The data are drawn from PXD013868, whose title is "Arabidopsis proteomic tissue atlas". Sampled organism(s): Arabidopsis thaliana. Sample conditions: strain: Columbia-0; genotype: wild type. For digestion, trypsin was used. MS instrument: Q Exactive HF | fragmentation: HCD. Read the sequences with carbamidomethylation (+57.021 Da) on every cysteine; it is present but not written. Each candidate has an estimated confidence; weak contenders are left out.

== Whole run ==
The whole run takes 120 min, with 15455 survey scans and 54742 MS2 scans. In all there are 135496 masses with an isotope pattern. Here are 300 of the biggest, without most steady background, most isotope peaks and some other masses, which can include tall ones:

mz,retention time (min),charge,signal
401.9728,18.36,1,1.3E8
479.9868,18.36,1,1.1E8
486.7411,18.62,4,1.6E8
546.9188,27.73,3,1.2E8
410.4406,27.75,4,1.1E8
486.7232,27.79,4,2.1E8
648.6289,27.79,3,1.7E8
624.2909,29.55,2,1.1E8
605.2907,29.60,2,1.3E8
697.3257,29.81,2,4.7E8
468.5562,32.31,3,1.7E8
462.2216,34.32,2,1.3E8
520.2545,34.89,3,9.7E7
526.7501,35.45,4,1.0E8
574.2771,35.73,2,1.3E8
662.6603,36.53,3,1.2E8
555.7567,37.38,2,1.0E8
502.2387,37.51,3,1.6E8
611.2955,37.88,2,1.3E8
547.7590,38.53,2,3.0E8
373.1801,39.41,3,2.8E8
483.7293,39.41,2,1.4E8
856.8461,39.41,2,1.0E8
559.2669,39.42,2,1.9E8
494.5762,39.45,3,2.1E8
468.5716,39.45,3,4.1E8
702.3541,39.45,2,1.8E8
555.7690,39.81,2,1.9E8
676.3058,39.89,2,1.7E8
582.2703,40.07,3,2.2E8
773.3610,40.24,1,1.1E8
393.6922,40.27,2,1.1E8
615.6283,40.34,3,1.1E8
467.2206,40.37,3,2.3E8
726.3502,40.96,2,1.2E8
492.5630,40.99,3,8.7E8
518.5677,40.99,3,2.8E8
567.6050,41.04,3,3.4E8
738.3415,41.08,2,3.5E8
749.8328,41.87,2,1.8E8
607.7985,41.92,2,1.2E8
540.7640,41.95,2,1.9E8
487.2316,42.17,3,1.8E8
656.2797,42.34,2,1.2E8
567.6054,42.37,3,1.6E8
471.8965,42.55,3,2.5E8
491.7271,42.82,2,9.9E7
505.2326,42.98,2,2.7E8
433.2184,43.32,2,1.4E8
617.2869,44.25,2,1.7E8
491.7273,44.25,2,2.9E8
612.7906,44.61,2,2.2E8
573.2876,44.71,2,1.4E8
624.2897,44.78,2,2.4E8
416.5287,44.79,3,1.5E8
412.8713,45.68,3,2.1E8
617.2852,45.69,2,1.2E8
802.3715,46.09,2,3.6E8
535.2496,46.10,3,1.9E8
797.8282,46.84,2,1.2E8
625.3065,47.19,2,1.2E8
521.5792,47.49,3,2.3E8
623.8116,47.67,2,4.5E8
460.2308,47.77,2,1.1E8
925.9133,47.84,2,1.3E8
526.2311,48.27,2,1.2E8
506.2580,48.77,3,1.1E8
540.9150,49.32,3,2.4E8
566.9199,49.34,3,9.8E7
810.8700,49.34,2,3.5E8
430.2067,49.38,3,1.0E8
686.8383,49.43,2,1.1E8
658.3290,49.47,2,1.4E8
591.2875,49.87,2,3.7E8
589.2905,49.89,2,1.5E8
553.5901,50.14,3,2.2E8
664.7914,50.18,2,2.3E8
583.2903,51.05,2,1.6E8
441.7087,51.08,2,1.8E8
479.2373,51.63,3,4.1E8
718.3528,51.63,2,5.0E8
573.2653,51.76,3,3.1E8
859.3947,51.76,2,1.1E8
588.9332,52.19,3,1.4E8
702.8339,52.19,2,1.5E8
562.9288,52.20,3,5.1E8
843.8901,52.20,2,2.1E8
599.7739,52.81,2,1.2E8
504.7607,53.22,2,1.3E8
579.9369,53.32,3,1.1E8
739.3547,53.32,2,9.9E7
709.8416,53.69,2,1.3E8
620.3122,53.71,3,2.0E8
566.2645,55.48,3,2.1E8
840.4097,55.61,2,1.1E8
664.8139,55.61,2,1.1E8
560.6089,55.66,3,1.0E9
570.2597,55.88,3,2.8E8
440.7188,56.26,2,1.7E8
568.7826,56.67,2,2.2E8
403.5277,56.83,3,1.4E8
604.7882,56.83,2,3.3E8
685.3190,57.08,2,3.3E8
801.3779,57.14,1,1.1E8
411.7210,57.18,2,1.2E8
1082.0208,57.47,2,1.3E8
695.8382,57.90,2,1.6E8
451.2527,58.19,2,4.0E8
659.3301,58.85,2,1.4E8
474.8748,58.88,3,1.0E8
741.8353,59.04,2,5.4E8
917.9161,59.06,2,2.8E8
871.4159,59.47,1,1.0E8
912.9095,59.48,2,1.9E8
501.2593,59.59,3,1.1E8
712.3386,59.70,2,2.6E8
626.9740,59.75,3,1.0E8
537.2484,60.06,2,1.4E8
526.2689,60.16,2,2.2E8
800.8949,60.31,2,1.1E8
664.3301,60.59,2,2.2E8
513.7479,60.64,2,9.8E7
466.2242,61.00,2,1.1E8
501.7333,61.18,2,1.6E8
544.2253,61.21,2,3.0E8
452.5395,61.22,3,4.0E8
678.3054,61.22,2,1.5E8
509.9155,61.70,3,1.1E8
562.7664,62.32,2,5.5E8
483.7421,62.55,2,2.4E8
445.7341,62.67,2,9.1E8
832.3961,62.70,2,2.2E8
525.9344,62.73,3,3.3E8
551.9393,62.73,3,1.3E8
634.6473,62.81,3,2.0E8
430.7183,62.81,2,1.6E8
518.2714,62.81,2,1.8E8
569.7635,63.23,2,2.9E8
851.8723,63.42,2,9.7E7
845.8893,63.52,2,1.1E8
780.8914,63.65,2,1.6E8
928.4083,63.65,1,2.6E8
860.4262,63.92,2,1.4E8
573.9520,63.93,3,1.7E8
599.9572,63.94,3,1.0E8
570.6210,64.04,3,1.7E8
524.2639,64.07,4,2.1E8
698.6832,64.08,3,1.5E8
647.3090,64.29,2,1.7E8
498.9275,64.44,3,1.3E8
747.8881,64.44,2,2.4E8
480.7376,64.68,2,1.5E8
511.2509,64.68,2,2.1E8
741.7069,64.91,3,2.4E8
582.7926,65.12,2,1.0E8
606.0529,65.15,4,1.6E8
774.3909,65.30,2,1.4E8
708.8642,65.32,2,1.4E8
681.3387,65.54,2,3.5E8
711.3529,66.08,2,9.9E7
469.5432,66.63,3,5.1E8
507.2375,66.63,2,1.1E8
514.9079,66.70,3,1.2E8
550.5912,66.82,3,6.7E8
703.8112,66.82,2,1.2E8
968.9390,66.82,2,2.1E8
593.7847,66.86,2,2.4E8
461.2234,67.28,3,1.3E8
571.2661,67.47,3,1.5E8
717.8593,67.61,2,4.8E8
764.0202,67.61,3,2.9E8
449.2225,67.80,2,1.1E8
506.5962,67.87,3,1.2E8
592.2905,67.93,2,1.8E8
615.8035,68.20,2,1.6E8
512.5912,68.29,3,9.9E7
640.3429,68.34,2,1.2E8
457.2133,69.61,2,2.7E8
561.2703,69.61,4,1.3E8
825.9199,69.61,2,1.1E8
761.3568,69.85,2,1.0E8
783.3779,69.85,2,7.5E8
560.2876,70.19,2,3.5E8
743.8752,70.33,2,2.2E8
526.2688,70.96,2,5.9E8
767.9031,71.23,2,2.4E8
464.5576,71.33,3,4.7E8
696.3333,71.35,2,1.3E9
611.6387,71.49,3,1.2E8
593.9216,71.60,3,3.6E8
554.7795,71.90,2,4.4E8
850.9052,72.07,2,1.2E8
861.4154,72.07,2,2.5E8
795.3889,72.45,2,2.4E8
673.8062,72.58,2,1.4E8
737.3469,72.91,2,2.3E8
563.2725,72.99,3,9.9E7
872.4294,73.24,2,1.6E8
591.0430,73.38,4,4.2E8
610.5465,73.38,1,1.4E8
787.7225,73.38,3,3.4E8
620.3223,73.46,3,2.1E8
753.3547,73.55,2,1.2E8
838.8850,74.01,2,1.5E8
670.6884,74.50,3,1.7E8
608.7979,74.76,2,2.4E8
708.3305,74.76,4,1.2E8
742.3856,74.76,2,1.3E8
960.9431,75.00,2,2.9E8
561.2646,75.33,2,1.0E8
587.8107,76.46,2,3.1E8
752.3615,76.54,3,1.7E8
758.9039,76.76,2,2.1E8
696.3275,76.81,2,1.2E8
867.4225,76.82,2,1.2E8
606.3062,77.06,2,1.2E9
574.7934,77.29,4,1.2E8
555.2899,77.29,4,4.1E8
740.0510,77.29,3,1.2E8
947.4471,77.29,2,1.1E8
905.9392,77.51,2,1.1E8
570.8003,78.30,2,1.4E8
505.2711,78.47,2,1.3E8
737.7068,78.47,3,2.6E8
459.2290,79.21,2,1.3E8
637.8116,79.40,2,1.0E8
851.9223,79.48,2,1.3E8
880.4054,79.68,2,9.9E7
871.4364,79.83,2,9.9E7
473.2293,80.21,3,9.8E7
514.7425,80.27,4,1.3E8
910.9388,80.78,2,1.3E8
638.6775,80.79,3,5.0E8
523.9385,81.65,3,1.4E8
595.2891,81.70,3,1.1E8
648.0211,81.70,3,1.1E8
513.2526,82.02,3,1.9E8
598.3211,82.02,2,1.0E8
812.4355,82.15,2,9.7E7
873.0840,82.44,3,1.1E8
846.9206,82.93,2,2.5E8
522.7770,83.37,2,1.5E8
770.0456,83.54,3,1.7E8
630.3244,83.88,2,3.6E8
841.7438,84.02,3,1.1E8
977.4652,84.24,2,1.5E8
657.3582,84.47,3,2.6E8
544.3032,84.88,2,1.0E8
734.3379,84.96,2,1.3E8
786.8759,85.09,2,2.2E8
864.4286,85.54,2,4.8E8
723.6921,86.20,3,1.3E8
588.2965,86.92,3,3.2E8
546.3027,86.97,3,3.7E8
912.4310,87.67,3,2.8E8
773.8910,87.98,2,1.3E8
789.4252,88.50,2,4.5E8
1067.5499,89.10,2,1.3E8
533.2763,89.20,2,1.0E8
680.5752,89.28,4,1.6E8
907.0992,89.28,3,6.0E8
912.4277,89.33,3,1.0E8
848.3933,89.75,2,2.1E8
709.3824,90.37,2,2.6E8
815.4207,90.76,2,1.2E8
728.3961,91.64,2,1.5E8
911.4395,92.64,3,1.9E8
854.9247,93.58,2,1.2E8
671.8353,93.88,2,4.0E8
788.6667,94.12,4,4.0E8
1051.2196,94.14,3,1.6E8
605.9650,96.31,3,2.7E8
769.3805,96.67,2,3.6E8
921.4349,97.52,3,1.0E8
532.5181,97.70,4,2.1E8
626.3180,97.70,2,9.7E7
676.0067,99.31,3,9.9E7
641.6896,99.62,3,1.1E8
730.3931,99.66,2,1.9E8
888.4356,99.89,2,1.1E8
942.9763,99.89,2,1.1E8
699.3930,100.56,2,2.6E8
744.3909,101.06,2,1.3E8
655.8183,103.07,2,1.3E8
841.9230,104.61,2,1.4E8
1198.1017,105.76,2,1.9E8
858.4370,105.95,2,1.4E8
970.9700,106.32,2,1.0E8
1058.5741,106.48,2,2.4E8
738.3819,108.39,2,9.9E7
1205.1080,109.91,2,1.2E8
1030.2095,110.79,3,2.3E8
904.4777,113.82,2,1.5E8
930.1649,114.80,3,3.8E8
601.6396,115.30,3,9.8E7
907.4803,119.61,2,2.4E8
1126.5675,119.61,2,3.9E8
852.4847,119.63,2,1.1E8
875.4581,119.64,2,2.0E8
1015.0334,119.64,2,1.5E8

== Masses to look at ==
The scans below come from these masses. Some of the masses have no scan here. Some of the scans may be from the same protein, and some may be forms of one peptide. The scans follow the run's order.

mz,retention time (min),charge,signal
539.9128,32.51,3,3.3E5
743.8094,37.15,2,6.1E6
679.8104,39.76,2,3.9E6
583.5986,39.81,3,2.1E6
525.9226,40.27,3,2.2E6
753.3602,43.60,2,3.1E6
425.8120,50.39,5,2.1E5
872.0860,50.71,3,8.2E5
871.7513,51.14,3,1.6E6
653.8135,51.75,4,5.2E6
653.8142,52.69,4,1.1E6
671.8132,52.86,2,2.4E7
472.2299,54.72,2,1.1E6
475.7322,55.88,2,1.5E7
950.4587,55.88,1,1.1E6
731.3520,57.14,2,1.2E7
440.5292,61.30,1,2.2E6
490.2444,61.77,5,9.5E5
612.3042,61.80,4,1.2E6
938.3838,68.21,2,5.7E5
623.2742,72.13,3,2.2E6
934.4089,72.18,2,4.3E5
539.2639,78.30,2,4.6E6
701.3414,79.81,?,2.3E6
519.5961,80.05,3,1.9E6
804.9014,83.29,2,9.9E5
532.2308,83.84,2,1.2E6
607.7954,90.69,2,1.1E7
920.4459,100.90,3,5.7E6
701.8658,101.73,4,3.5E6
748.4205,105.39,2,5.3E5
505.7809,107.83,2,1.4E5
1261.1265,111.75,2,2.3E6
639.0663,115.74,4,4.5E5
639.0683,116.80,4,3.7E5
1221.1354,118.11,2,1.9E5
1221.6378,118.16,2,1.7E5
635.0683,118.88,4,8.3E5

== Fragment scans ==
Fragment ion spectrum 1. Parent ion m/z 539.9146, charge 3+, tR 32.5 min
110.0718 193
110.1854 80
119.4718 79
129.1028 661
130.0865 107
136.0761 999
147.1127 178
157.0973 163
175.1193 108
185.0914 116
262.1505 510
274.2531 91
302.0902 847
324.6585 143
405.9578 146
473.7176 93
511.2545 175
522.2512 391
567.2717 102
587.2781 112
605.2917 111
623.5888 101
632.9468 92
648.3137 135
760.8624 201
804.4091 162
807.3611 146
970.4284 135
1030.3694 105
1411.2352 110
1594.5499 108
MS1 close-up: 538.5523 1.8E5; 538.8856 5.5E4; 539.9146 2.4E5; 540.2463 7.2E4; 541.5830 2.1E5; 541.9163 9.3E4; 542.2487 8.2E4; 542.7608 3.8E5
Candidates: {"ERVDSYGYHSNYK": "90%"}
Source protein: Uncharacterized protein F4F15.50 (F4F15.50, Q9SV10)
Marked peaks: 110.0718 -> imm H, 129.1028 -> y1-H2O, 130.0865 -> y1-NH3, 136.0761 -> imm Y, 147.1127 -> y1, 324.6585 -> y5 2+, 511.2545 -> y4, 587.2781 -> b5, 648.3137 -> y5, 807.3611 -> b7, 970.4284 -> b8

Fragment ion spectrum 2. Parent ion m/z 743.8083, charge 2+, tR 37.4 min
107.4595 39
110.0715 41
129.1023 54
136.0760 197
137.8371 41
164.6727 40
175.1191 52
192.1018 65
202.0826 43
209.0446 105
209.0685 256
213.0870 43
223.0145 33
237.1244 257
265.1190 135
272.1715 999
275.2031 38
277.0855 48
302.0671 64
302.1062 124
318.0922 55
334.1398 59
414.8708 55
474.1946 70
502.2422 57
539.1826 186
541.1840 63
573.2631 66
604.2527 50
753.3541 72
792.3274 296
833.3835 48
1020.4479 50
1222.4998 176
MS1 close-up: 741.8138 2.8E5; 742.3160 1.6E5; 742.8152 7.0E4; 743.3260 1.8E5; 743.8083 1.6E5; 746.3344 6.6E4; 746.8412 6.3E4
Candidates: {"YTSDDISTGCDPR": "99%"}
Source protein: Serine/threonine-protein kinase EDR1 (EDR1, Q9FPR3)
Marked peaks: 136.0760 -> imm Y, 175.1191 -> y1, 213.0870 -> DP internal, 237.1244 -> a2, 265.1190 -> b2, 272.1715 -> y2, 318.0922 -> SDD internal, 334.1398 -> b3-H2O, 604.2527 -> y5, 792.3274 -> y7, 1020.4479 -> y9, 1222.4998 -> y11

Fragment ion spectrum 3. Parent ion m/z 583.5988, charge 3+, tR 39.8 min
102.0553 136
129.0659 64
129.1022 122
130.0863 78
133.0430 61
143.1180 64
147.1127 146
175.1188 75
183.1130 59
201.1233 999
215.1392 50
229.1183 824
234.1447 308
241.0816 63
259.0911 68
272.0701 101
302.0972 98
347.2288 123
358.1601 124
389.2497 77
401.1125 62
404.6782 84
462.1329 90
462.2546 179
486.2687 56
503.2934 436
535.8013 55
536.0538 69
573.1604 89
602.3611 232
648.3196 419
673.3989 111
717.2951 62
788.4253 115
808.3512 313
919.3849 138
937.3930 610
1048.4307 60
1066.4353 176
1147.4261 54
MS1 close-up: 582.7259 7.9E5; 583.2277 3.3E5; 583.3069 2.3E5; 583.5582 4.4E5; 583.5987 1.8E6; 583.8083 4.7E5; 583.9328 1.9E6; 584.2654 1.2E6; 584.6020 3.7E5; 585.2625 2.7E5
Candidates: {"GSHYTGNEDDAVNTIR": "90%"}
Source protein: Serine/threonine-protein kinase EDR1 (EDR1, Q9FPR3)
Marked peaks: 102.0553 -> imm E, 175.1188 -> y1, 389.2497 -> y3, 486.2687 -> y4-NH3, 503.2934 -> y4, 602.3611 -> y5, 673.3989 -> y6, 717.2951 -> b7, 788.4253 -> y7, 1147.4261 -> b11

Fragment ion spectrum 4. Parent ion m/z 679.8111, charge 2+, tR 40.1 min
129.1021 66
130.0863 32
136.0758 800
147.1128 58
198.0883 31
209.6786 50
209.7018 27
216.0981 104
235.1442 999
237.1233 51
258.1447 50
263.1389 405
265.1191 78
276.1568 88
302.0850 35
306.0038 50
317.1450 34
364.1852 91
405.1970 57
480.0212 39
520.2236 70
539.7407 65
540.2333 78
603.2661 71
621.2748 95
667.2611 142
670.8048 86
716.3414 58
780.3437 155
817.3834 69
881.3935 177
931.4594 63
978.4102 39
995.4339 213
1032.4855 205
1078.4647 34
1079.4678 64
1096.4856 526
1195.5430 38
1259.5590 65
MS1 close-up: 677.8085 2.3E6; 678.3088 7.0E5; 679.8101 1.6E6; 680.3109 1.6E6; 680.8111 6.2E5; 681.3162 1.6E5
Candidates: {"VYTNTLM(ox)DEEK": "99%"}
Source protein: Transcription regulator (NOT1, F4HVV6)
Marked peaks: 129.1021 -> y1-H2O, 130.0863 -> y1-NH3, 136.0758 -> imm Y, 147.1128 -> y1, 198.0883 -> TN-H2O internal, 216.0981 -> TN internal, 235.1442 -> a2, 237.1233 -> YT-CO internal, 258.1447 -> y2-H2O, 263.1389 -> b2, 265.1191 -> YT internal, 276.1568 -> y2, 317.1450 -> TNT internal, 364.1852 -> b3, 405.1970 -> y3, 520.2236 -> y4, 539.7407 -> y9-H2O 2+, 540.2333 -> y9-NH3 2+, 603.2661 -> y5-CH4SO, 621.2748 -> y10-H2O 2+, 667.2611 -> y5, 670.8048 -> precursor-H2O 2+, 716.3414 -> y6-CH4SO, 780.3437 -> y6, 881.3935 -> y7, 978.4102 -> y8-NH3, 995.4339 -> y8, 1032.4855 -> y9-CH4SO, 1078.4647 -> y9-H2O, 1079.4678 -> y9-NH3, 1096.4856 -> y9, 1195.5430 -> y10-CH4SO, 1259.5590 -> y10

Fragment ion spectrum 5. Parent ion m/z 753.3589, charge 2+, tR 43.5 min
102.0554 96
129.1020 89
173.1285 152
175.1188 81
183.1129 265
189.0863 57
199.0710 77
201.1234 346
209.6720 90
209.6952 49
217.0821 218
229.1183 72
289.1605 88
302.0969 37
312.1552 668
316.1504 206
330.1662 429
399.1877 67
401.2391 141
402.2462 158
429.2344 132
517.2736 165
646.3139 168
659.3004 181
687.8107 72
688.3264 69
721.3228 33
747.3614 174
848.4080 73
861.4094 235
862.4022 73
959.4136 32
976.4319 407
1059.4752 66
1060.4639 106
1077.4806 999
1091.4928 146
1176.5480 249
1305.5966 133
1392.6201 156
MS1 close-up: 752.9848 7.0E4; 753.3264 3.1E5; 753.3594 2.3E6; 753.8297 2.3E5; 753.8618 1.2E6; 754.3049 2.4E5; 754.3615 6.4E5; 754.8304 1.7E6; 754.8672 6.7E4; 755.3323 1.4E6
Candidates: {"ISEVTDNTEDLNR": "99%"}
Source protein: COP1-interacting protein 4 (CIP4, Q9C5U5)
Marked peaks: 102.0554 -> imm E, 173.1285 -> a2, 175.1188 -> y1, 183.1129 -> b2-H2O, 189.0863 -> SE-CO internal, 199.0710 -> SE-H2O internal, 201.1234 -> b2, 217.0821 -> SE internal, 229.1183 -> EV internal, 289.1605 -> y2, 312.1552 -> b3-H2O, 316.1504 -> SEV internal, 330.1662 -> b3, 401.2391 -> a4, 402.2462 -> y3, 429.2344 -> b4, 517.2736 -> y4, 646.3139 -> y5, 687.8107 -> y12-H2O 2+, 747.3614 -> y6, 861.4094 -> y7, 959.4136 -> y8-NH3, 976.4319 -> y8, 1059.4752 -> y9-H2O, 1060.4639 -> y9-NH3, 1077.4806 -> y9, 1176.5480 -> y10, 1305.5966 -> y11, 1392.6201 -> y12

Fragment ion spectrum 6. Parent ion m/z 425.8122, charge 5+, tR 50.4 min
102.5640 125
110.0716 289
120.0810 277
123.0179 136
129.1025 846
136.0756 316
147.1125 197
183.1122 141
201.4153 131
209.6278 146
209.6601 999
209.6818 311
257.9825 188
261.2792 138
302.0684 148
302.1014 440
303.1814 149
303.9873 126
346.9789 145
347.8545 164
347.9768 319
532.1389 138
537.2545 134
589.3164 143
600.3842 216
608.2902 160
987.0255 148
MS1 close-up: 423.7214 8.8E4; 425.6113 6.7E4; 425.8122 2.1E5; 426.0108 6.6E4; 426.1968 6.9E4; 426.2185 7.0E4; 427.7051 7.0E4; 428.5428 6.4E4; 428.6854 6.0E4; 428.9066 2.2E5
Candidates: none found

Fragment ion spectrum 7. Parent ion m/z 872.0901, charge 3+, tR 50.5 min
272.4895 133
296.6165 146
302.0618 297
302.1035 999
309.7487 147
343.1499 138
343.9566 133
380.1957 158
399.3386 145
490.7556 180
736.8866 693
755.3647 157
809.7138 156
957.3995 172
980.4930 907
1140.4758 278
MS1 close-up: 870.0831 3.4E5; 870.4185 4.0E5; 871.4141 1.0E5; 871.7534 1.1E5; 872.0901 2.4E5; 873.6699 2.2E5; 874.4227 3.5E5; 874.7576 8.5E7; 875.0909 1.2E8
Candidates: {"ARPEDEEEPSPPQGLPGSAIHNER selected as M+2": "60%", "other": "40%"}
Source protein: TOM1-like protein 5 (TOL5, Q9FFQ0), if the peptide is right
Marked peaks: 380.1957 -> PPQG internal, 490.7556 -> y9 2+, 736.8866 -> y14 2+, 980.4930 -> y9, 1140.4758 -> b10

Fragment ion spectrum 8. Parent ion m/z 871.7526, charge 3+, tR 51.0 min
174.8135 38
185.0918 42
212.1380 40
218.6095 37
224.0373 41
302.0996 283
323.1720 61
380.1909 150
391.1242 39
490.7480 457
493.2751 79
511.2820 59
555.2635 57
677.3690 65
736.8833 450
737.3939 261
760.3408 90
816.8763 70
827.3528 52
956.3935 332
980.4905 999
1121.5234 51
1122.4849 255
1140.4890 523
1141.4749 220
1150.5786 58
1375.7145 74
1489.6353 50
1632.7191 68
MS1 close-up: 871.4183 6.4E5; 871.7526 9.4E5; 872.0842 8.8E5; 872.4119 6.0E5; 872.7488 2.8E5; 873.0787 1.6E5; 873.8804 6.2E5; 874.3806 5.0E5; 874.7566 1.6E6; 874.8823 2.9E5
Candidates: {"ARPEDEEEPSPPQGLPGSAIHNER selected as M+1": "90%"}
Source protein: TOM1-like protein 5 (TOL5, Q9FFQ0)
Marked peaks: 185.0918 -> PS internal, 323.1720 -> PPQ internal, 380.1909 -> PPQG internal, 490.7480 -> y9 2+, 493.2751 -> PPQGL internal, 555.2635 -> y4, 736.8833 -> y14 2+, 760.3408 -> b14 2+, 816.8763 -> b15 2+, 827.3528 -> b7, 956.3935 -> b8, 980.4905 -> y9, 1140.4890 -> b10, 1375.7145 -> y13

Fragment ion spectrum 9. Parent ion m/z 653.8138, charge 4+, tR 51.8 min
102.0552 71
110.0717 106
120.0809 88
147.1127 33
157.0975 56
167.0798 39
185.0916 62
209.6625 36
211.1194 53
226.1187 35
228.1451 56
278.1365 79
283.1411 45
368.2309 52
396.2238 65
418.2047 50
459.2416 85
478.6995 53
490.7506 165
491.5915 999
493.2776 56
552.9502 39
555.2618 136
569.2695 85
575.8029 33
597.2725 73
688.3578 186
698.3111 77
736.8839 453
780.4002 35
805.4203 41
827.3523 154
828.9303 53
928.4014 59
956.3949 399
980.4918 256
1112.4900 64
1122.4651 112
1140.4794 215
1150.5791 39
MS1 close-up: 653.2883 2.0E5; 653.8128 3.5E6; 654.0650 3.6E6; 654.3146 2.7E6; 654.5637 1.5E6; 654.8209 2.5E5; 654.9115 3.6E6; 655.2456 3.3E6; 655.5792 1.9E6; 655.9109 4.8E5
Candidates: {"ARPEDEEEPSPPQGLPGSAIHNER": "99%"}
Source protein: TOM1-like protein 5 (TOL5, Q9FFQ0)
Marked peaks: 102.0552 -> imm E, 110.0717 -> imm H, 157.0975 -> PS-CO internal, 167.0798 -> PS-H2O internal, 185.0916 -> PS internal, 211.1194 -> b2-NH3, 226.1187 -> PQ internal, 228.1451 -> b2, 278.1365 -> y4 2+, 283.1411 -> PQG internal, 396.2238 -> PQGL internal, 418.2047 -> y3, 459.2416 -> y13 3+, 478.6995 -> b8 2+, 490.7506 -> y9 2+, 491.5915 -> y14 3+, 493.2776 -> PPQGL internal, 552.9502 -> y16 3+, 555.2618 -> y4, 569.2695 -> b5, 575.8029 -> y11 2+, 688.3578 -> y13 2+, 698.3111 -> b6, 736.8839 -> y14 2+, 780.4002 -> y15 2+, 827.3523 -> b7, 828.9303 -> y16 2+, 928.4014 -> a8, 956.3949 -> b8, 980.4918 -> y9, 1112.4900 -> a10, 1122.4651 -> b10-H2O, 1140.4794 -> b10

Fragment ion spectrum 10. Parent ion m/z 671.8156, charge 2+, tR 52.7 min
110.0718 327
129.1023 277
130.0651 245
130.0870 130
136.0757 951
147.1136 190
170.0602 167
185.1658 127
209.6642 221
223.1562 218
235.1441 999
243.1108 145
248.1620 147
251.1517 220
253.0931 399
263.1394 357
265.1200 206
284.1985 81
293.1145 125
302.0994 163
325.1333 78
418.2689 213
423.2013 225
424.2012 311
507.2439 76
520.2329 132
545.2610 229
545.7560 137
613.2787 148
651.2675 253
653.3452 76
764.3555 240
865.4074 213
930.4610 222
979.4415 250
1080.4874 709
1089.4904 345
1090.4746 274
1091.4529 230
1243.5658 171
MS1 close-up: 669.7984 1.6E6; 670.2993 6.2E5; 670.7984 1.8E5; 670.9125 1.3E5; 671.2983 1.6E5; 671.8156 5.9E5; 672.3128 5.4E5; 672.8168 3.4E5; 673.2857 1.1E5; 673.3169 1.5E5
Relative to scan 4, the neutral mass is about 15.99 Da lighter. Recurring here: that scan's b2, y1 and y4. Shifted by that mass: scan 4's y5 to 651.2675, y6 to 764.3555, y7 to 865.4074, y8 to 979.4415, y9 to 1080.4874.
Candidates: {"VYTNTLMDEEK": "99%"}
Source protein: Transcription regulator (NOT1, F4HVV6)
Marked peaks: 129.1023 -> y1-H2O, 130.0870 -> y1-NH3, 136.0757 -> imm Y, 147.1136 -> y1, 235.1441 -> a2, 263.1394 -> b2, 265.1200 -> YT internal, 424.2012 -> y7-H2O 2+, 520.2329 -> y4, 613.2787 -> y10-H2O 2+, 651.2675 -> y5, 764.3555 -> y6, 865.4074 -> y7, 979.4415 -> y8, 1080.4874 -> y9, 1243.5658 -> y10

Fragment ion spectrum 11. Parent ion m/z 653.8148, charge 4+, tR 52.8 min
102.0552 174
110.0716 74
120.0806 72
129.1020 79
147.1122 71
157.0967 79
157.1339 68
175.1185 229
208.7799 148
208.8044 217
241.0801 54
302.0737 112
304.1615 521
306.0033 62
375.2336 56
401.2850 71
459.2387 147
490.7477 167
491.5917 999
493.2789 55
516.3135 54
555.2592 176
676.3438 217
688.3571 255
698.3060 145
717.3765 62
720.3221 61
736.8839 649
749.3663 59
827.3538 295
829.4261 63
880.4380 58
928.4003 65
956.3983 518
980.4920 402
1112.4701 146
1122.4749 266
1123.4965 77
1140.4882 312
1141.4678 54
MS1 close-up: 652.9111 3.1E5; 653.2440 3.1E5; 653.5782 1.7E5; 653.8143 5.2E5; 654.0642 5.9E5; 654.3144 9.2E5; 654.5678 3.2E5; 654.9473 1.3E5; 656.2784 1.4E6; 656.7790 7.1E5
The same precursor as scan 9. Shared peaks include scan 9's b10, y4, y9, y9 2+, y13 2+, y13 3+, y14 2+ and y14 3+.
Candidates: {"ARPEDEEEPSPPQGLPGSAIHNER": "90%"}
Source protein: TOM1-like protein 5 (TOL5, Q9FFQ0)
Marked peaks: 102.0552 -> imm E, 110.0716 -> imm H, 175.1185 -> y1, 304.1615 -> y2, 459.2387 -> y13 3+, 490.7477 -> y9 2+, 491.5917 -> y14 3+, 493.2789 -> PPQGL internal, 555.2592 -> y4, 688.3571 -> y13 2+, 698.3060 -> b6, 736.8839 -> y14 2+, 827.3538 -> b7, 928.4003 -> a8, 956.3983 -> b8, 980.4920 -> y9, 1122.4749 -> b10-H2O, 1140.4882 -> b10

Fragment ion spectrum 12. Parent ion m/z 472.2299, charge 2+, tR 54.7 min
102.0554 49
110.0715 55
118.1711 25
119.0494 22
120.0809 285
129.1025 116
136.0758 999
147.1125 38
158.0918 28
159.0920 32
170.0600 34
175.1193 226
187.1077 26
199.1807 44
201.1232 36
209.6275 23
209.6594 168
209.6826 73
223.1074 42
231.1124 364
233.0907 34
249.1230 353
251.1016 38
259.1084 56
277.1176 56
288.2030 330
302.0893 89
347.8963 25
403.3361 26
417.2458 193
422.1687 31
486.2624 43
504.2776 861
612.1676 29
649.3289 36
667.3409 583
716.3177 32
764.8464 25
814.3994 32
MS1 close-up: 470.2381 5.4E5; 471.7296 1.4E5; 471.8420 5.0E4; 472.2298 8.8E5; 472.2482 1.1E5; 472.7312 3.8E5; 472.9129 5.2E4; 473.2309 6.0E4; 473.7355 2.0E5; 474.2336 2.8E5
Candidates: {"EFYSEIR": "99%"}
Source protein: C-type lectin receptor-like tyrosine-protein kinase At1g52310 (At1g52310, Q9C823)
Marked peaks: 102.0554 -> a1, 120.0809 -> imm F, 136.0758 -> imm Y, 158.0918 -> y1-NH3, 175.1193 -> y1, 223.1074 -> YS-CO internal, 233.0907 -> YS-H2O internal, 249.1230 -> a2, 251.1016 -> YS internal, 259.1084 -> b2-H2O, 277.1176 -> b2, 288.2030 -> y2, 417.2458 -> y3, 422.1687 -> b3-H2O, 486.2624 -> y4-H2O, 504.2776 -> y4, 649.3289 -> y5-H2O, 667.3409 -> y5

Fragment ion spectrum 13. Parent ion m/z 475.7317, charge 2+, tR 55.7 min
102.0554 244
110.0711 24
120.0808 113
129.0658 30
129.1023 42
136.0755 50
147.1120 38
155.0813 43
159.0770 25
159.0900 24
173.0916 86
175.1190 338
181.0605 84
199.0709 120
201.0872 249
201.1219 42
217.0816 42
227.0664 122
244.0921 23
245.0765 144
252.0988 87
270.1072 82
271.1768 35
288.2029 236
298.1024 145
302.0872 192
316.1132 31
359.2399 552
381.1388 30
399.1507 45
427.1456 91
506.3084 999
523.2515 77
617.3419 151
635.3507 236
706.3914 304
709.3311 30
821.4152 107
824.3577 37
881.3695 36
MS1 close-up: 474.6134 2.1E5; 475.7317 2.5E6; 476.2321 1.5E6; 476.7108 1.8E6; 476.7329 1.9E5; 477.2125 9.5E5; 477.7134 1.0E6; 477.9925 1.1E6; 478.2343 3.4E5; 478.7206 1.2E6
Candidates: {"EDAEFALR": "99%"}
Source protein: TPR5 (At1g56440, A0A178WG02)
Marked peaks: 102.0554 -> a1, 120.0808 -> imm F, 173.0916 -> AE-CO internal, 175.1190 -> y1, 201.0872 -> AE internal, 217.0816 -> a2, 227.0664 -> b2-H2O, 245.0765 -> b2, 271.1768 -> y2-NH3, 288.2029 -> y2, 298.1024 -> b3-H2O, 316.1132 -> b3, 359.2399 -> y3, 427.1456 -> b4-H2O, 506.3084 -> y4, 617.3419 -> y5-H2O, 635.3507 -> y5, 706.3914 -> y6, 821.4152 -> y7

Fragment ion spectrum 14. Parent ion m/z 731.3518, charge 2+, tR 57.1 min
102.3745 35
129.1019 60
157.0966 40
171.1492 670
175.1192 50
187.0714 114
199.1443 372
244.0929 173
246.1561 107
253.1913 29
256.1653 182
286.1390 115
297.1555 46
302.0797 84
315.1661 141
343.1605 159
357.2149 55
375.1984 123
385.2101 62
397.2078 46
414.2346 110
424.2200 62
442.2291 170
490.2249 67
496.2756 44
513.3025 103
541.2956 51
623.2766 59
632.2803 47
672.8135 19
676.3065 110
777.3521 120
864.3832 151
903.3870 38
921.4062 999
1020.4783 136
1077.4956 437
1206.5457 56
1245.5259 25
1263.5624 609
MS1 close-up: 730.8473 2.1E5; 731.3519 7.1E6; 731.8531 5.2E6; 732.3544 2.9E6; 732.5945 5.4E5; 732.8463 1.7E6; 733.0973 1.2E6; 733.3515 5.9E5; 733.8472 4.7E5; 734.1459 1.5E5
Candidates: {"VVGEGVGSTWDEAR": "99%"}
Source protein: RNA polymerase II C-terminal domain phosphatase-like 1 (CPL1, Q5YDB6)
Marked peaks: 129.1019 -> VG-CO internal, 157.0966 -> VG internal, 171.1492 -> a2, 175.1192 -> y1, 187.0714 -> GE internal, 199.1443 -> b2, 244.0929 -> GEG internal, 246.1561 -> y2, 256.1653 -> b3, 286.1390 -> VGE internal, 343.1605 -> VGEG internal, 357.2149 -> a4, 375.1984 -> y3, 385.2101 -> b4, 414.2346 -> a5, 424.2200 -> b5-H2O, 442.2291 -> b5, 490.2249 -> y4, 513.3025 -> a6, 541.2956 -> b6, 623.2766 -> y12-H2O 2+, 632.2803 -> y12 2+, 672.8135 -> y13-H2O 2+, 676.3065 -> y5, 777.3521 -> y6, 864.3832 -> y7, 903.3870 -> y8-H2O, 921.4062 -> y8, 1020.4783 -> y9, 1077.4956 -> y10, 1206.5457 -> y11, 1263.5624 -> y12

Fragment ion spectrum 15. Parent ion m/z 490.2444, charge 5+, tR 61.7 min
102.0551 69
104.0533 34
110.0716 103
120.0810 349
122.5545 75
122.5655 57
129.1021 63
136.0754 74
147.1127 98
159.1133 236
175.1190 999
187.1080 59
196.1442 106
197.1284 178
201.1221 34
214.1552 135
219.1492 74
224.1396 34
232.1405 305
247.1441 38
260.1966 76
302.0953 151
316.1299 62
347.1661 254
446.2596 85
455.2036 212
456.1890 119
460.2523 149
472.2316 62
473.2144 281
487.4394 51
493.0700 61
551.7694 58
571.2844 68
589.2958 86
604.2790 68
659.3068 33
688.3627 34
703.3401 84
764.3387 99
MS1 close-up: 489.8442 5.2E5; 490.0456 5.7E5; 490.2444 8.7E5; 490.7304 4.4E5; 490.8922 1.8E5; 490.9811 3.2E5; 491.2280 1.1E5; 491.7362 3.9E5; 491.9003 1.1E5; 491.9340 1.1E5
Candidates: {"QLPSDMVHRDELHAQVEIDGR selected as M+2": "85%", "other": "15%"}
Source protein: RNA polymerase II C-terminal domain phosphatase-like 1 (CPL1, Q5YDB6)
Marked peaks: 102.0551 -> imm E, 104.0533 -> imm M, 110.0716 -> imm H, 175.1190 -> y1, 214.1552 -> a2, 224.1396 -> b2-H2O, 232.1405 -> y2, 347.1661 -> y3, 460.2523 -> y4, 571.2844 -> y5-H2O, 589.2958 -> y5, 688.3627 -> y6

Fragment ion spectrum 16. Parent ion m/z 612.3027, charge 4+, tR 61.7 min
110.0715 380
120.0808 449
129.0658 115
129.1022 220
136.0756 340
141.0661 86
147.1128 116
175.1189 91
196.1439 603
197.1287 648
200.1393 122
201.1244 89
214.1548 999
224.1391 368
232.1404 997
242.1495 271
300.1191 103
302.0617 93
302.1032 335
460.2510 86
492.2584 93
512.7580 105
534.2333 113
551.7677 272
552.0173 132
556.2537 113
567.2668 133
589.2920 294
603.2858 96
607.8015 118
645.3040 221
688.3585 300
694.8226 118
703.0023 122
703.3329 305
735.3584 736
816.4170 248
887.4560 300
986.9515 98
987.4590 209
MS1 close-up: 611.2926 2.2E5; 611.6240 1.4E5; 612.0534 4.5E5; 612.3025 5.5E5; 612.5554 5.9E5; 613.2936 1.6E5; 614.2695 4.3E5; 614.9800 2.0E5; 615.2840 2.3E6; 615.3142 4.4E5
Candidates: {"QLPSDMVHRDELHAQVEIDGR selected as M+1": "99%"}
Source protein: RNA polymerase II C-terminal domain phosphatase-like 1 (CPL1, Q5YDB6)
Marked peaks: 110.0715 -> imm H, 175.1189 -> y1, 214.1548 -> a2, 224.1391 -> b2-H2O, 232.1404 -> y2, 242.1495 -> b2, 300.1191 -> PSD internal, 460.2510 -> y4, 512.7580 -> y9 2+, 551.7677 -> y19 4+, 552.0173 -> y19 4+ 13C, 589.2920 -> y5, 607.8015 -> precursor-NH3 4+, 688.3585 -> y6, 703.0023 -> y18 3+, 703.3329 -> y18 3+ 13C, 735.3584 -> y19 3+, 816.4170 -> y7, 887.4560 -> y8

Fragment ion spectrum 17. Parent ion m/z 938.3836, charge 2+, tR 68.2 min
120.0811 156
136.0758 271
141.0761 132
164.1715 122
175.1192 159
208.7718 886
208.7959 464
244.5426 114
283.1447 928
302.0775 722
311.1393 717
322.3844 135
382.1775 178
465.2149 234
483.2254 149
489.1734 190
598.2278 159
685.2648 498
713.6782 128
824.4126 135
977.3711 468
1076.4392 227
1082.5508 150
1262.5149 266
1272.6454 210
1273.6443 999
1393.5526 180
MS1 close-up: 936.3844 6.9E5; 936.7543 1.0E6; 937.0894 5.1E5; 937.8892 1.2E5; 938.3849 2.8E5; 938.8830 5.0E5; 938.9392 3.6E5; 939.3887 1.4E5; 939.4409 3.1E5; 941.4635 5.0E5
Candidates: {"YFATMGEVYESGCM(ox)SK": "99%"}
Source protein: Elongator complex protein 1 (ELP1, Q9FNA4)
Marked peaks: 120.0811 -> imm F, 136.0758 -> imm Y, 283.1447 -> a2, 311.1393 -> b2, 382.1775 -> b3, 465.2149 -> b4-H2O, 483.2254 -> b4, 598.2278 -> y5, 685.2648 -> y6, 977.3711 -> y8, 1076.4392 -> y9, 1262.5149 -> y11, 1393.5526 -> y12

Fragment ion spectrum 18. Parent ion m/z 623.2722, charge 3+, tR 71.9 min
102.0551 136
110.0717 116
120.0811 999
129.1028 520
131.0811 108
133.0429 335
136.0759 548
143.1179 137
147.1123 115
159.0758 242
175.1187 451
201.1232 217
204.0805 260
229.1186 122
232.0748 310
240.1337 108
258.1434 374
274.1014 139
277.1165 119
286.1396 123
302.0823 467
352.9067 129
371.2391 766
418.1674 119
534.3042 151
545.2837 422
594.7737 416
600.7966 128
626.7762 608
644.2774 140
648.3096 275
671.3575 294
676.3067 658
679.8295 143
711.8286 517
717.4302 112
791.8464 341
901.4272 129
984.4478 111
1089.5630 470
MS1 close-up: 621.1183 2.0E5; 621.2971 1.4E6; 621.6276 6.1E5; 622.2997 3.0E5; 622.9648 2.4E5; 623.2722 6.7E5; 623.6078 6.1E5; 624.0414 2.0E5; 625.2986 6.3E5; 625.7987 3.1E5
Candidates: {"N(deam)GLCAVGFM(ox)DDHYPVR": "95%"}
Source protein: VAMP-like protein YKT61 (YKT61, Q9ZRD6) (or a close relative)
Marked peaks: 110.0717 -> imm H, 120.0811 -> imm F, 133.0429 -> imm C(cam), 136.0759 -> imm Y, 175.1187 -> y1, 204.0805 -> CA-CO internal, 232.0748 -> CA internal, 258.1434 -> a3, 286.1396 -> b3, 371.2391 -> y3, 534.3042 -> y4, 594.7737 -> y10-CH4SO 2+, 626.7762 -> y10 2+, 671.3575 -> y5, 676.3067 -> y11 2+, 679.8295 -> y12-CH4SO 2+, 711.8286 -> y12 2+, 791.8464 -> y13 2+, 901.4272 -> y7, 984.4478 -> y8-CH4SO

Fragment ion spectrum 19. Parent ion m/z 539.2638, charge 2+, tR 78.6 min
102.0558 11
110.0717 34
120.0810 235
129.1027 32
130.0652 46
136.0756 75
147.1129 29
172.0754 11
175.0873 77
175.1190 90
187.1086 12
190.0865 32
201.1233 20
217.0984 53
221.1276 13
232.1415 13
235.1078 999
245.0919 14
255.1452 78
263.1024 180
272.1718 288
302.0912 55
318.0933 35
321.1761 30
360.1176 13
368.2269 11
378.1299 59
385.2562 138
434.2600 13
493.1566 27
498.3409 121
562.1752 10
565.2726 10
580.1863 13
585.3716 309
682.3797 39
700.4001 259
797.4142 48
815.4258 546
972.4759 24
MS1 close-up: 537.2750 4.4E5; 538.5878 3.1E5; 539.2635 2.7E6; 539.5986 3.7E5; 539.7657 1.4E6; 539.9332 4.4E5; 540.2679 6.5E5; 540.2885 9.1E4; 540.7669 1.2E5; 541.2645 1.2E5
Candidates: {"DFDDSLLPR": "99%"}
Source protein: RNA polymerase II C-terminal domain phosphatase-like 1 (CPL1, Q5YDB6)
Marked peaks: 120.0810 -> imm F, 175.1190 -> y1, 201.1233 -> SL internal, 235.1078 -> a2, 245.0919 -> b2-H2O, 255.1452 -> y2-NH3, 263.1024 -> b2, 272.1718 -> y2, 318.0933 -> DDS internal, 360.1176 -> b3-H2O, 368.2269 -> y3-NH3, 378.1299 -> b3, 385.2562 -> y3, 493.1566 -> b4, 498.3409 -> y4, 562.1752 -> b5-H2O, 580.1863 -> b5, 585.3716 -> y5, 700.4001 -> y6, 797.4142 -> y7-H2O, 815.4258 -> y7

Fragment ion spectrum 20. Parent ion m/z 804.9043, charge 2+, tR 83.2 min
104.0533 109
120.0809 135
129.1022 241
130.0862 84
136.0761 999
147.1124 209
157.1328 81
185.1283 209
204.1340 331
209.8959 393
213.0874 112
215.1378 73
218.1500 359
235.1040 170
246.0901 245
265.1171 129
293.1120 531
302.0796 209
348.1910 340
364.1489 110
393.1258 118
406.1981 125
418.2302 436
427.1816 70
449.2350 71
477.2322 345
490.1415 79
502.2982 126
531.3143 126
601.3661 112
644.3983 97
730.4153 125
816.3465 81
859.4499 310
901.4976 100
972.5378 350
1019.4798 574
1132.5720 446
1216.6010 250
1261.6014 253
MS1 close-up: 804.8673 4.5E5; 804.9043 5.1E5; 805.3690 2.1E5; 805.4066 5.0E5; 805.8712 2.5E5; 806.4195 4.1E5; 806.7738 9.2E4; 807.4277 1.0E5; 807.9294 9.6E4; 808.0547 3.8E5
Candidates: {"LAYELCEEVNALGK": "99%"}
Source protein: Elongator complex protein 1 (ELP1, Q9FNA4)
Marked peaks: 129.1022 -> y1-H2O, 130.0862 -> y1-NH3, 136.0761 -> imm Y, 147.1124 -> y1, 157.1328 -> a2, 185.1283 -> b2, 204.1340 -> y2, 265.1171 -> YE-CO internal, 293.1120 -> YE internal, 348.1910 -> b3, 364.1489 -> AYE internal, 406.1981 -> YEL internal, 449.2350 -> a4, 477.2322 -> b4, 502.2982 -> y5, 601.3661 -> y6, 730.4153 -> y7, 859.4499 -> y8, 1019.4798 -> y9, 1132.5720 -> y10, 1261.6014 -> y11

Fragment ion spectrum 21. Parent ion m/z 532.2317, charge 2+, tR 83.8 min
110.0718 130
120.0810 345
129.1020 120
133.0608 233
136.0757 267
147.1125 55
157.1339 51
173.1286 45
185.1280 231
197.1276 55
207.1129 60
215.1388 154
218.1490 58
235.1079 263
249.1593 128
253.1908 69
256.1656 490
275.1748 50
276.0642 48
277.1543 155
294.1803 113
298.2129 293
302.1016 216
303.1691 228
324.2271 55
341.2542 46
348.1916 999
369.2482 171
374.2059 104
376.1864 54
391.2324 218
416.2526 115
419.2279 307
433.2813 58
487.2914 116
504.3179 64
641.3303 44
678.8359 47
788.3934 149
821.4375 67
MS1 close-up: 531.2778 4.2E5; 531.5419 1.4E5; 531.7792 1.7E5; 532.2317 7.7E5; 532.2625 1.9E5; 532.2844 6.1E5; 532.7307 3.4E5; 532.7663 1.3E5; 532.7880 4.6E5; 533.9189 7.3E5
Candidates: {"DCFEFAFK": "98%"}
Source protein: Protein HEAT-INDUCED TAS1 TARGET 1 (HTT1, Q8LFW5)
Marked peaks: 120.0810 -> imm F, 129.1020 -> y1-H2O, 147.1125 -> y1, 276.0642 -> b2, 277.1543 -> y2-NH3, 294.1803 -> y2, 348.1916 -> y3-NH3, 641.3303 -> y5, 788.3934 -> y6

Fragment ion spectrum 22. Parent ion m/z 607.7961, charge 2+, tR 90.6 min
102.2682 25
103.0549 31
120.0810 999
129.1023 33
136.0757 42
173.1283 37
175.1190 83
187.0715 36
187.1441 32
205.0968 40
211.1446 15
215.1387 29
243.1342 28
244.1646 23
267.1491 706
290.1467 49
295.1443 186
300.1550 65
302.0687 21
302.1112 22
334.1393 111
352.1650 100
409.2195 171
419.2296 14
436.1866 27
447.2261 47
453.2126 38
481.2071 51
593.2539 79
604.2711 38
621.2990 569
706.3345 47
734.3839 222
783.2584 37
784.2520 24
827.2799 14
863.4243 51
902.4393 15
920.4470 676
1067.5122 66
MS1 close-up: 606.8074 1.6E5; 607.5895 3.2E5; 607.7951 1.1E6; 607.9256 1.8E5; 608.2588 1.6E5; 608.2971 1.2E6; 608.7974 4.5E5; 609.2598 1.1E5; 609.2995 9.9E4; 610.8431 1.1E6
Candidates: {"FFGELPDFSR": "99%"}
Source protein: Leucine-rich repeat receptor-like serine/threonine-protein kinase SKM1 (SKM1, O82318)
Marked peaks: 120.0810 -> imm F, 175.1190 -> y1, 187.0715 -> GE internal, 205.0968 -> FG internal, 211.1446 -> LP internal, 215.1387 -> EL-CO internal, 243.1342 -> EL internal, 267.1491 -> a2, 295.1443 -> b2, 300.1550 -> GEL internal, 334.1393 -> FGE internal, 352.1650 -> b3, 409.2195 -> y3, 447.2261 -> FGEL internal, 453.2126 -> a4, 481.2071 -> b4, 604.2711 -> y5-NH3, 621.2990 -> y5, 734.3839 -> y6, 863.4243 -> y7, 902.4393 -> y8-H2O, 920.4470 -> y8, 1067.5122 -> y9

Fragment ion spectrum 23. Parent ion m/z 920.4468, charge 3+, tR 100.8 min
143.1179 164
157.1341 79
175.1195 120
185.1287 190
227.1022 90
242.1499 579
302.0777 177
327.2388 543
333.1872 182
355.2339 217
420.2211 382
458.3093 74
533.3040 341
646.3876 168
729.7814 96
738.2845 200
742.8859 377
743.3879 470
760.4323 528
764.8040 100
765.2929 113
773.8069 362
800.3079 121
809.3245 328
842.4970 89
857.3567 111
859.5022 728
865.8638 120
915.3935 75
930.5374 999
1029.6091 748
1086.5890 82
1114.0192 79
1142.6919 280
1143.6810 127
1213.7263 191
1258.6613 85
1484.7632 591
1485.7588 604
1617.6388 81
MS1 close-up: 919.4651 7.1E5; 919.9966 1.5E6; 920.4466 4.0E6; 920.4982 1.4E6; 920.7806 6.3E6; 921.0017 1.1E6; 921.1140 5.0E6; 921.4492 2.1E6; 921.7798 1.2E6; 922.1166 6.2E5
Candidates: {"ASDEQEDYHASQNAALVAVNLISSAR": "90%"}
Source protein: a variant or close relative of Protein HEAT-INDUCED TAS1 TARGET 1 (HTT1, Q8LFW5)
Marked peaks: 157.1341 -> AL-CO internal, 175.1195 -> y1, 185.1287 -> AL internal, 333.1872 -> y3, 355.2339 -> AALV internal, 420.2211 -> y4, 533.3040 -> y5, 646.3876 -> y6, 729.7814 -> b13-NH3 2+, 738.2845 -> b13 2+, 760.4323 -> y7, 764.8040 -> b14-H2O 2+, 765.2929 -> b14-NH3 2+, 773.8069 -> b14 2+, 809.3245 -> b15 2+, 857.3567 -> b16-NH3 2+, 859.5022 -> y8, 865.8638 -> b16 2+, 915.3935 -> b17 2+, 930.5374 -> y9, 1029.6091 -> y10, 1114.0192 -> b21 2+, 1142.6919 -> y11, 1213.7263 -> y12, 1617.6388 -> b15

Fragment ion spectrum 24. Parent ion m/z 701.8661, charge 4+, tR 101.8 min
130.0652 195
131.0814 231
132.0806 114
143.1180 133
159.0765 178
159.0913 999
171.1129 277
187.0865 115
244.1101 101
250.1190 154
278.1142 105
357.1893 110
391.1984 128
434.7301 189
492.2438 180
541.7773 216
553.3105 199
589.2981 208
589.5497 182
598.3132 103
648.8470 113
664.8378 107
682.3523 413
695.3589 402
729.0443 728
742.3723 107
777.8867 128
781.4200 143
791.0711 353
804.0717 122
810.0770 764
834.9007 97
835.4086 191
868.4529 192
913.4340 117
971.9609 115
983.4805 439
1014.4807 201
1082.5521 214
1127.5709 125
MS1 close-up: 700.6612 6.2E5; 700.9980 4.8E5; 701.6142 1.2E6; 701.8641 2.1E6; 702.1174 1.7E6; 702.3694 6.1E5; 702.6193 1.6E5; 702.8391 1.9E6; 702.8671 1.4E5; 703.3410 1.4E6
Candidates: not identified

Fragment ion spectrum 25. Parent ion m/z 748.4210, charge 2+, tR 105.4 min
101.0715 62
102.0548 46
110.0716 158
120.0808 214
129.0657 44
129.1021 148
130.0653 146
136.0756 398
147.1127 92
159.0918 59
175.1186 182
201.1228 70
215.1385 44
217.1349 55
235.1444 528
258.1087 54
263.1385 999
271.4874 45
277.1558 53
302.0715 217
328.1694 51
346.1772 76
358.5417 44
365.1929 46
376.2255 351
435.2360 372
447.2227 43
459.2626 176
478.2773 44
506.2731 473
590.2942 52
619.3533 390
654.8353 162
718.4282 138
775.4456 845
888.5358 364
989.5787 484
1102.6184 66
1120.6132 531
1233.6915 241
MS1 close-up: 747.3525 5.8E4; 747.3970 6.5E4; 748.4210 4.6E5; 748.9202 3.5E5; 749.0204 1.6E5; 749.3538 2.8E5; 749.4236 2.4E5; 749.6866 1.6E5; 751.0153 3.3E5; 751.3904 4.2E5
Candidates: {"VYIMTLGVLAPYR": "99%"}
Source protein: N-acetyltransferase domain-containing protein (AXX17_At5g11070, A0A178UG73)
Marked peaks: 136.0756 -> imm Y, 175.1186 -> y1, 215.1385 -> TL internal, 235.1444 -> a2, 263.1385 -> b2, 277.1558 -> YI internal, 328.1694 -> IMT-H2O internal, 346.1772 -> IMT internal, 376.2255 -> b3, 435.2360 -> y3, 459.2626 -> IMTL internal, 506.2731 -> y4, 590.2942 -> b5-H2O, 619.3533 -> y5, 718.4282 -> y6, 775.4456 -> y7, 888.5358 -> y8, 989.5787 -> y9, 1102.6184 -> y10-H2O, 1120.6132 -> y10, 1233.6915 -> y11

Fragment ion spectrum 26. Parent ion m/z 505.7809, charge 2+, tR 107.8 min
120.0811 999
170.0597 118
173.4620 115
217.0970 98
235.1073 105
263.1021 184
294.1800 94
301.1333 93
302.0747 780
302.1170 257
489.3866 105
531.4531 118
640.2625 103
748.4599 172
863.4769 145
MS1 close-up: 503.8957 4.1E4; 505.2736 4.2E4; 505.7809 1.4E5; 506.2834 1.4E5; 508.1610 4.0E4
Candidates: {"FDIEVLFK": "90%"}
Source protein: Transcription regulator (NOT1, F4HVV6)
Marked peaks: 120.0811 -> imm F, 235.1073 -> a2, 263.1021 -> b2, 294.1800 -> y2, 748.4599 -> y6, 863.4769 -> y7

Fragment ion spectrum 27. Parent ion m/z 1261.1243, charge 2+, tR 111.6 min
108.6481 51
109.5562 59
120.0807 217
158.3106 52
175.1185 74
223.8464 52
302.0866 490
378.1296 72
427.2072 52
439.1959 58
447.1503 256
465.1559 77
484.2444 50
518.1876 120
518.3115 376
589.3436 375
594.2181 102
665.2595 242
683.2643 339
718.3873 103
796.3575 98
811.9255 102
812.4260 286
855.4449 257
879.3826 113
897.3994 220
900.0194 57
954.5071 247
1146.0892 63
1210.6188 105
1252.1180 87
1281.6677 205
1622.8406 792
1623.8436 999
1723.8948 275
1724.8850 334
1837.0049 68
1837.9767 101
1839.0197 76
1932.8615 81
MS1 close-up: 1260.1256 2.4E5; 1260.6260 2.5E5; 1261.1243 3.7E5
Candidates: {"DDFSFALTPMLAQQVHEAPVFR selected as M+2": "99%"}
Source protein: Transcription regulator (NOT1, F4HVV6)
Marked peaks: 120.0807 -> imm F, 175.1185 -> y1, 378.1296 -> b3, 447.1503 -> b4-H2O, 465.1559 -> b4, 518.3115 -> y4, 589.3436 -> y5, 594.2181 -> b5-H2O, 665.2595 -> b6-H2O, 683.2643 -> b6, 718.3873 -> y6, 796.3575 -> b7, 811.9255 -> y14 2+, 812.4260 -> y14 2+ 13C, 855.4449 -> y7, 879.3826 -> b8-H2O, 897.3994 -> b8, 954.5071 -> y8, 1210.6188 -> y10, 1281.6677 -> y11, 1622.8406 -> y14, 1623.8436 -> y14 13C, 1723.8948 -> y15, 1724.8850 -> y15 13C

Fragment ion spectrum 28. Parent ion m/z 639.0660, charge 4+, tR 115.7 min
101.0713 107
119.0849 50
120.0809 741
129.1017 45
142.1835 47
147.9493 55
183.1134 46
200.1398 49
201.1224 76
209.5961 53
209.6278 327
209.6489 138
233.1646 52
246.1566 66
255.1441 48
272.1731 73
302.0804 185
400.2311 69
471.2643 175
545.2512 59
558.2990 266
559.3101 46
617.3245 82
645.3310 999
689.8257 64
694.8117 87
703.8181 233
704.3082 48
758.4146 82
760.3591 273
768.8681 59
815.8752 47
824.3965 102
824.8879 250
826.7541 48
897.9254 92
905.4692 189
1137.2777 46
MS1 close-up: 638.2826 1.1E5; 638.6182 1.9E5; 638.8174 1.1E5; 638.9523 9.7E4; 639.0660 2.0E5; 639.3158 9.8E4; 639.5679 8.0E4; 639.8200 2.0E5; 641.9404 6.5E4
Candidates: {"KSEDLSM(ox)HLDSFLQFLSSAQPR selected as M+1": "90%"}
Source protein: Transcription regulator (NOT1, F4HVV6)
Marked peaks: 101.0713 -> imm Q, 120.0809 -> imm F, 183.1134 -> LS-H2O internal, 201.1224 -> LS internal, 255.1441 -> y2-NH3, 272.1731 -> y2, 400.2311 -> y3, 471.2643 -> y4, 558.2990 -> y5, 645.3310 -> y6, 694.8117 -> b12-H2O 2+, 703.8181 -> b12 2+, 758.4146 -> y7, 760.3591 -> b13 2+, 815.8752 -> b14-NH3 2+, 824.3965 -> b14 2+, 897.9254 -> b15 2+

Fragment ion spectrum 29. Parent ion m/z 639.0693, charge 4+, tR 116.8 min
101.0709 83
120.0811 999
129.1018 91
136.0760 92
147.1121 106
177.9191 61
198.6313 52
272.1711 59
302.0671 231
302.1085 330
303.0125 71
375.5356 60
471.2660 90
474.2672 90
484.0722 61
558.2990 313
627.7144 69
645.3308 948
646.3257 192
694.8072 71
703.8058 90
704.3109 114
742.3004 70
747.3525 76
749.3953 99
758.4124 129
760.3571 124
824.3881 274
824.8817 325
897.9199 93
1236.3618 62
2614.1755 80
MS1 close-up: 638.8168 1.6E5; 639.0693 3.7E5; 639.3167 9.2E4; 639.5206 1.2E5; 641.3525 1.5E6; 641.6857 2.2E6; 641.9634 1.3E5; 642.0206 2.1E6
Candidates: {"KSEDLSM(ox)HLDSFLQFLSSAQPR selected as M+1": "90%"}
Source protein: Transcription regulator (NOT1, F4HVV6)
Marked peaks: 101.0709 -> imm Q, 120.0811 -> imm F, 272.1711 -> y2, 471.2660 -> y4, 558.2990 -> y5, 645.3308 -> y6, 694.8072 -> b12-H2O 2+, 758.4124 -> y7, 760.3571 -> b13 2+, 824.3881 -> b14 2+, 897.9199 -> b15 2+

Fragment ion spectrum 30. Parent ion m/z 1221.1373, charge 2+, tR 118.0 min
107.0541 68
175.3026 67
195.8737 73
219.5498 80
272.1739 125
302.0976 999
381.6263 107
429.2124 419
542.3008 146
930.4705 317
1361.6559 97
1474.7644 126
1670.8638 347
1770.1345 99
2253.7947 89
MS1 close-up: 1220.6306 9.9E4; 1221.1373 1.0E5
Candidates: {"WLEILDPVITCGLPEACVVQK selected as M+1": "90%"}
Source protein: C-type lectin receptor-like tyrosine-protein kinase At1g52310 (At1g52310, Q9C823)
Marked peaks: 272.1739 -> a2, 429.2124 -> b3, 542.3008 -> b4, 930.4705 -> y8, 1361.6559 -> y12, 1474.7644 -> y13, 1670.8638 -> y15

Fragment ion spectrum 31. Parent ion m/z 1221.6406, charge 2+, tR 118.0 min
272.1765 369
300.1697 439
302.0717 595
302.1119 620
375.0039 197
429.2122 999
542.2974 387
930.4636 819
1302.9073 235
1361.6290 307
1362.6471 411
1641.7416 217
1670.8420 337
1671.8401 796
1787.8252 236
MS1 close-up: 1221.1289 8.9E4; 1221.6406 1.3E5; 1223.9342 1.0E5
Candidates: {"WLEILDPVITCGLPEACVVQK selected as M+2": "90%"}
Source protein: C-type lectin receptor-like tyrosine-protein kinase At1g52310 (At1g52310, Q9C823)
Marked peaks: 272.1765 -> a2, 300.1697 -> b2, 429.2122 -> b3, 542.2974 -> b4, 930.4636 -> y8, 1361.6290 -> y12, 1670.8420 -> y15, 1671.8401 -> y15 13C

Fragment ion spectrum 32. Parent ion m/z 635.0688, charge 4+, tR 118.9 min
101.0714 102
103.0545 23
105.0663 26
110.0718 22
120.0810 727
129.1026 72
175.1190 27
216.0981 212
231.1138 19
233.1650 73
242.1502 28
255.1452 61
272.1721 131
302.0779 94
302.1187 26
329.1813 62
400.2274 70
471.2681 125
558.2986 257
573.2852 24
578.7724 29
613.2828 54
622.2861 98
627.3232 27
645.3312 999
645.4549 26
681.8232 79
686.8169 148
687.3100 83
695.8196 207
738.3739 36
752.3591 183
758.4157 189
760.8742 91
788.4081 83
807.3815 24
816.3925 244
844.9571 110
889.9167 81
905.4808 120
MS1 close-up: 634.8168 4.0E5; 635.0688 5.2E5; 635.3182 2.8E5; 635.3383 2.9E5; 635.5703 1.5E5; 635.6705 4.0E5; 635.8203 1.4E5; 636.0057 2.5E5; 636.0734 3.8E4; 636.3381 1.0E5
Candidates: {"KSEDLSMHLDSFLQFLSSAQPR selected as M+1": "99%"}
Source protein: Transcription regulator (NOT1, F4HVV6)
Marked peaks: 101.0714 -> imm Q, 110.0718 -> imm H, 120.0810 -> imm F, 175.1190 -> y1, 242.1502 -> LQ internal, 255.1452 -> y2-NH3, 272.1721 -> y2, 400.2274 -> y3, 471.2681 -> y4, 558.2986 -> y5, 573.2852 -> b5, 578.7724 -> b10 2+, 613.2828 -> b11-H2O 2+, 622.2861 -> b11 2+, 627.3232 -> y6-H2O, 645.3312 -> y6, 686.8169 -> b12-H2O 2+, 687.3100 -> b12-NH3 2+, 695.8196 -> b12 2+, 752.3591 -> b13 2+, 758.4157 -> y7, 807.3815 -> b14-H2O 2+, 816.3925 -> b14 2+, 889.9167 -> b15 2+, 905.4808 -> y8

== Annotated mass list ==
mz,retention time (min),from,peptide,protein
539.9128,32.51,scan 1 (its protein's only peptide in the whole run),ERVDSYGYHSNYK,F4F15.50 (rests on one peptide)
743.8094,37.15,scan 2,YTSDDISTGCDPR,EDR1
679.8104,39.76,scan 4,VYTNTLM(ox)DEEK,NOT1
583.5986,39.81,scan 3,GSHYTGNEDDAVNTIR,EDR1
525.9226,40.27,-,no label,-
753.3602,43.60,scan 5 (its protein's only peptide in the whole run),ISEVTDNTEDLNR,CIP4 (rests on one peptide)
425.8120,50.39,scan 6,no label,-
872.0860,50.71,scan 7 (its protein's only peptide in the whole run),ARPEDEEEPSPPQGLPGSAIHNER selected as M+2 (uncertain),"TOL5, if the peptide is right (rests on one peptide)"
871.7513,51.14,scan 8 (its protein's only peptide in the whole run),ARPEDEEEPSPPQGLPGSAIHNER selected as M+1,TOL5 (rests on one peptide)
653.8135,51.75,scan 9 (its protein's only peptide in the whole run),ARPEDEEEPSPPQGLPGSAIHNER,TOL5 (rests on one peptide)
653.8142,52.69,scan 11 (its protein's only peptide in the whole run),ARPEDEEEPSPPQGLPGSAIHNER,TOL5 (rests on one peptide)
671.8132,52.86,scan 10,VYTNTLMDEEK,NOT1
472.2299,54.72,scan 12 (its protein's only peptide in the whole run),EFYSEIR,At1g52310 (rests on one peptide)
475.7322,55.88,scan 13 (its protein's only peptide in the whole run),EDAEFALR,TPR5 (A0A178WG02) (rests on one peptide)
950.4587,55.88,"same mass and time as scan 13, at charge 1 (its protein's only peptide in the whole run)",EDAEFALR,TPR5 (A0A178WG02) (rests on one peptide)
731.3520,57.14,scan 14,VVGEGVGSTWDEAR,CPL1
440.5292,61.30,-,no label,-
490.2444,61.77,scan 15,QLPSDMVHRDELHAQVEIDGR selected as M+2,CPL1
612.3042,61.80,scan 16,QLPSDMVHRDELHAQVEIDGR selected as M+1,CPL1
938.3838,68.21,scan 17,YFATMGEVYESGCM(ox)SK,ELP1
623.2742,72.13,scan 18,N(deam)GLCAVGFM(ox)DDHYPVR,YKT61 (or a close relative)
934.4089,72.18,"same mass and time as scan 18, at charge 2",N(deam)GLCAVGFM(ox)DDHYPVR,YKT61 (or a close relative)
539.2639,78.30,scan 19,DFDDSLLPR,CPL1
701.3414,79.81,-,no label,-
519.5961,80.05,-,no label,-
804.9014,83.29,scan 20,LAYELCEEVNALGK,ELP1
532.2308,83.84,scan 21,DCFEFAFK,HTT1
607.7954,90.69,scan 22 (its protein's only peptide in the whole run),FFGELPDFSR,SKM1 (rests on one peptide)
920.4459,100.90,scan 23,ASDEQEDYHASQNAALVAVNLISSAR,a variant or close relative of HTT1
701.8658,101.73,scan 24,no label,-
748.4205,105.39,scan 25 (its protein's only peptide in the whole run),VYIMTLGVLAPYR,N-acetyltransferase domain-containing protein (A0A178UG73) (rests on one peptide)
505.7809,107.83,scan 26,FDIEVLFK,NOT1
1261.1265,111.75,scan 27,DDFSFALTPMLAQQVHEAPVFR selected as M+2,NOT1
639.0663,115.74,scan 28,KSEDLSM(ox)HLDSFLQFLSSAQPR selected as M+1,NOT1
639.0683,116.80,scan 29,KSEDLSM(ox)HLDSFLQFLSSAQPR selected as M+1,NOT1
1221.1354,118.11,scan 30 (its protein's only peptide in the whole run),WLEILDPVITCGLPEACVVQK selected as M+1,At1g52310 (rests on one peptide)
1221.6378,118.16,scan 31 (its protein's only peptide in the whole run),WLEILDPVITCGLPEACVVQK selected as M+2,At1g52310 (rests on one peptide)
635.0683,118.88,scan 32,KSEDLSMHLDSFLQFLSSAQPR selected as M+1,NOT1

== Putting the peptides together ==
- Scans 2 and 3: 2 peptides of Serine/threonine-protein kinase EDR1 (EDR1, Q9FPR3). These scans cover residues 293-308 and 619-631 of its 933 residues.
- Scans 4, 10, 26, 27, 28, 29 and 32: 4 peptides of Transcription regulator (NOT1, F4HVV6). These scans cover residues 217-260, 1186-1193 and 1277-1287 of its 2431 residues.
- Scans 12, 30 and 31: 2 peptides of C-type lectin receptor-like tyrosine-protein kinase At1g52310 (At1g52310, Q9C823). These scans cover residues 308-314 and 496-516 of its 552 residues.
- Scans 14, 15, 16 and 19: 3 peptides of RNA polymerase II C-terminal domain phosphatase-like 1 (CPL1, Q5YDB6). These scans cover residues 412-420 and 878-912 of its 967 residues.
- Scans 17 and 20: 2 peptides of Elongator complex protein 1 (ELP1, Q9FNA4). These scans cover residues 187-202 and 1047-1060 of its 1319 residues.
- Scans 21 and 23: 2 peptides of Protein HEAT-INDUCED TAS1 TARGET 1 (HTT1, Q8LFW5) or of its close relatives.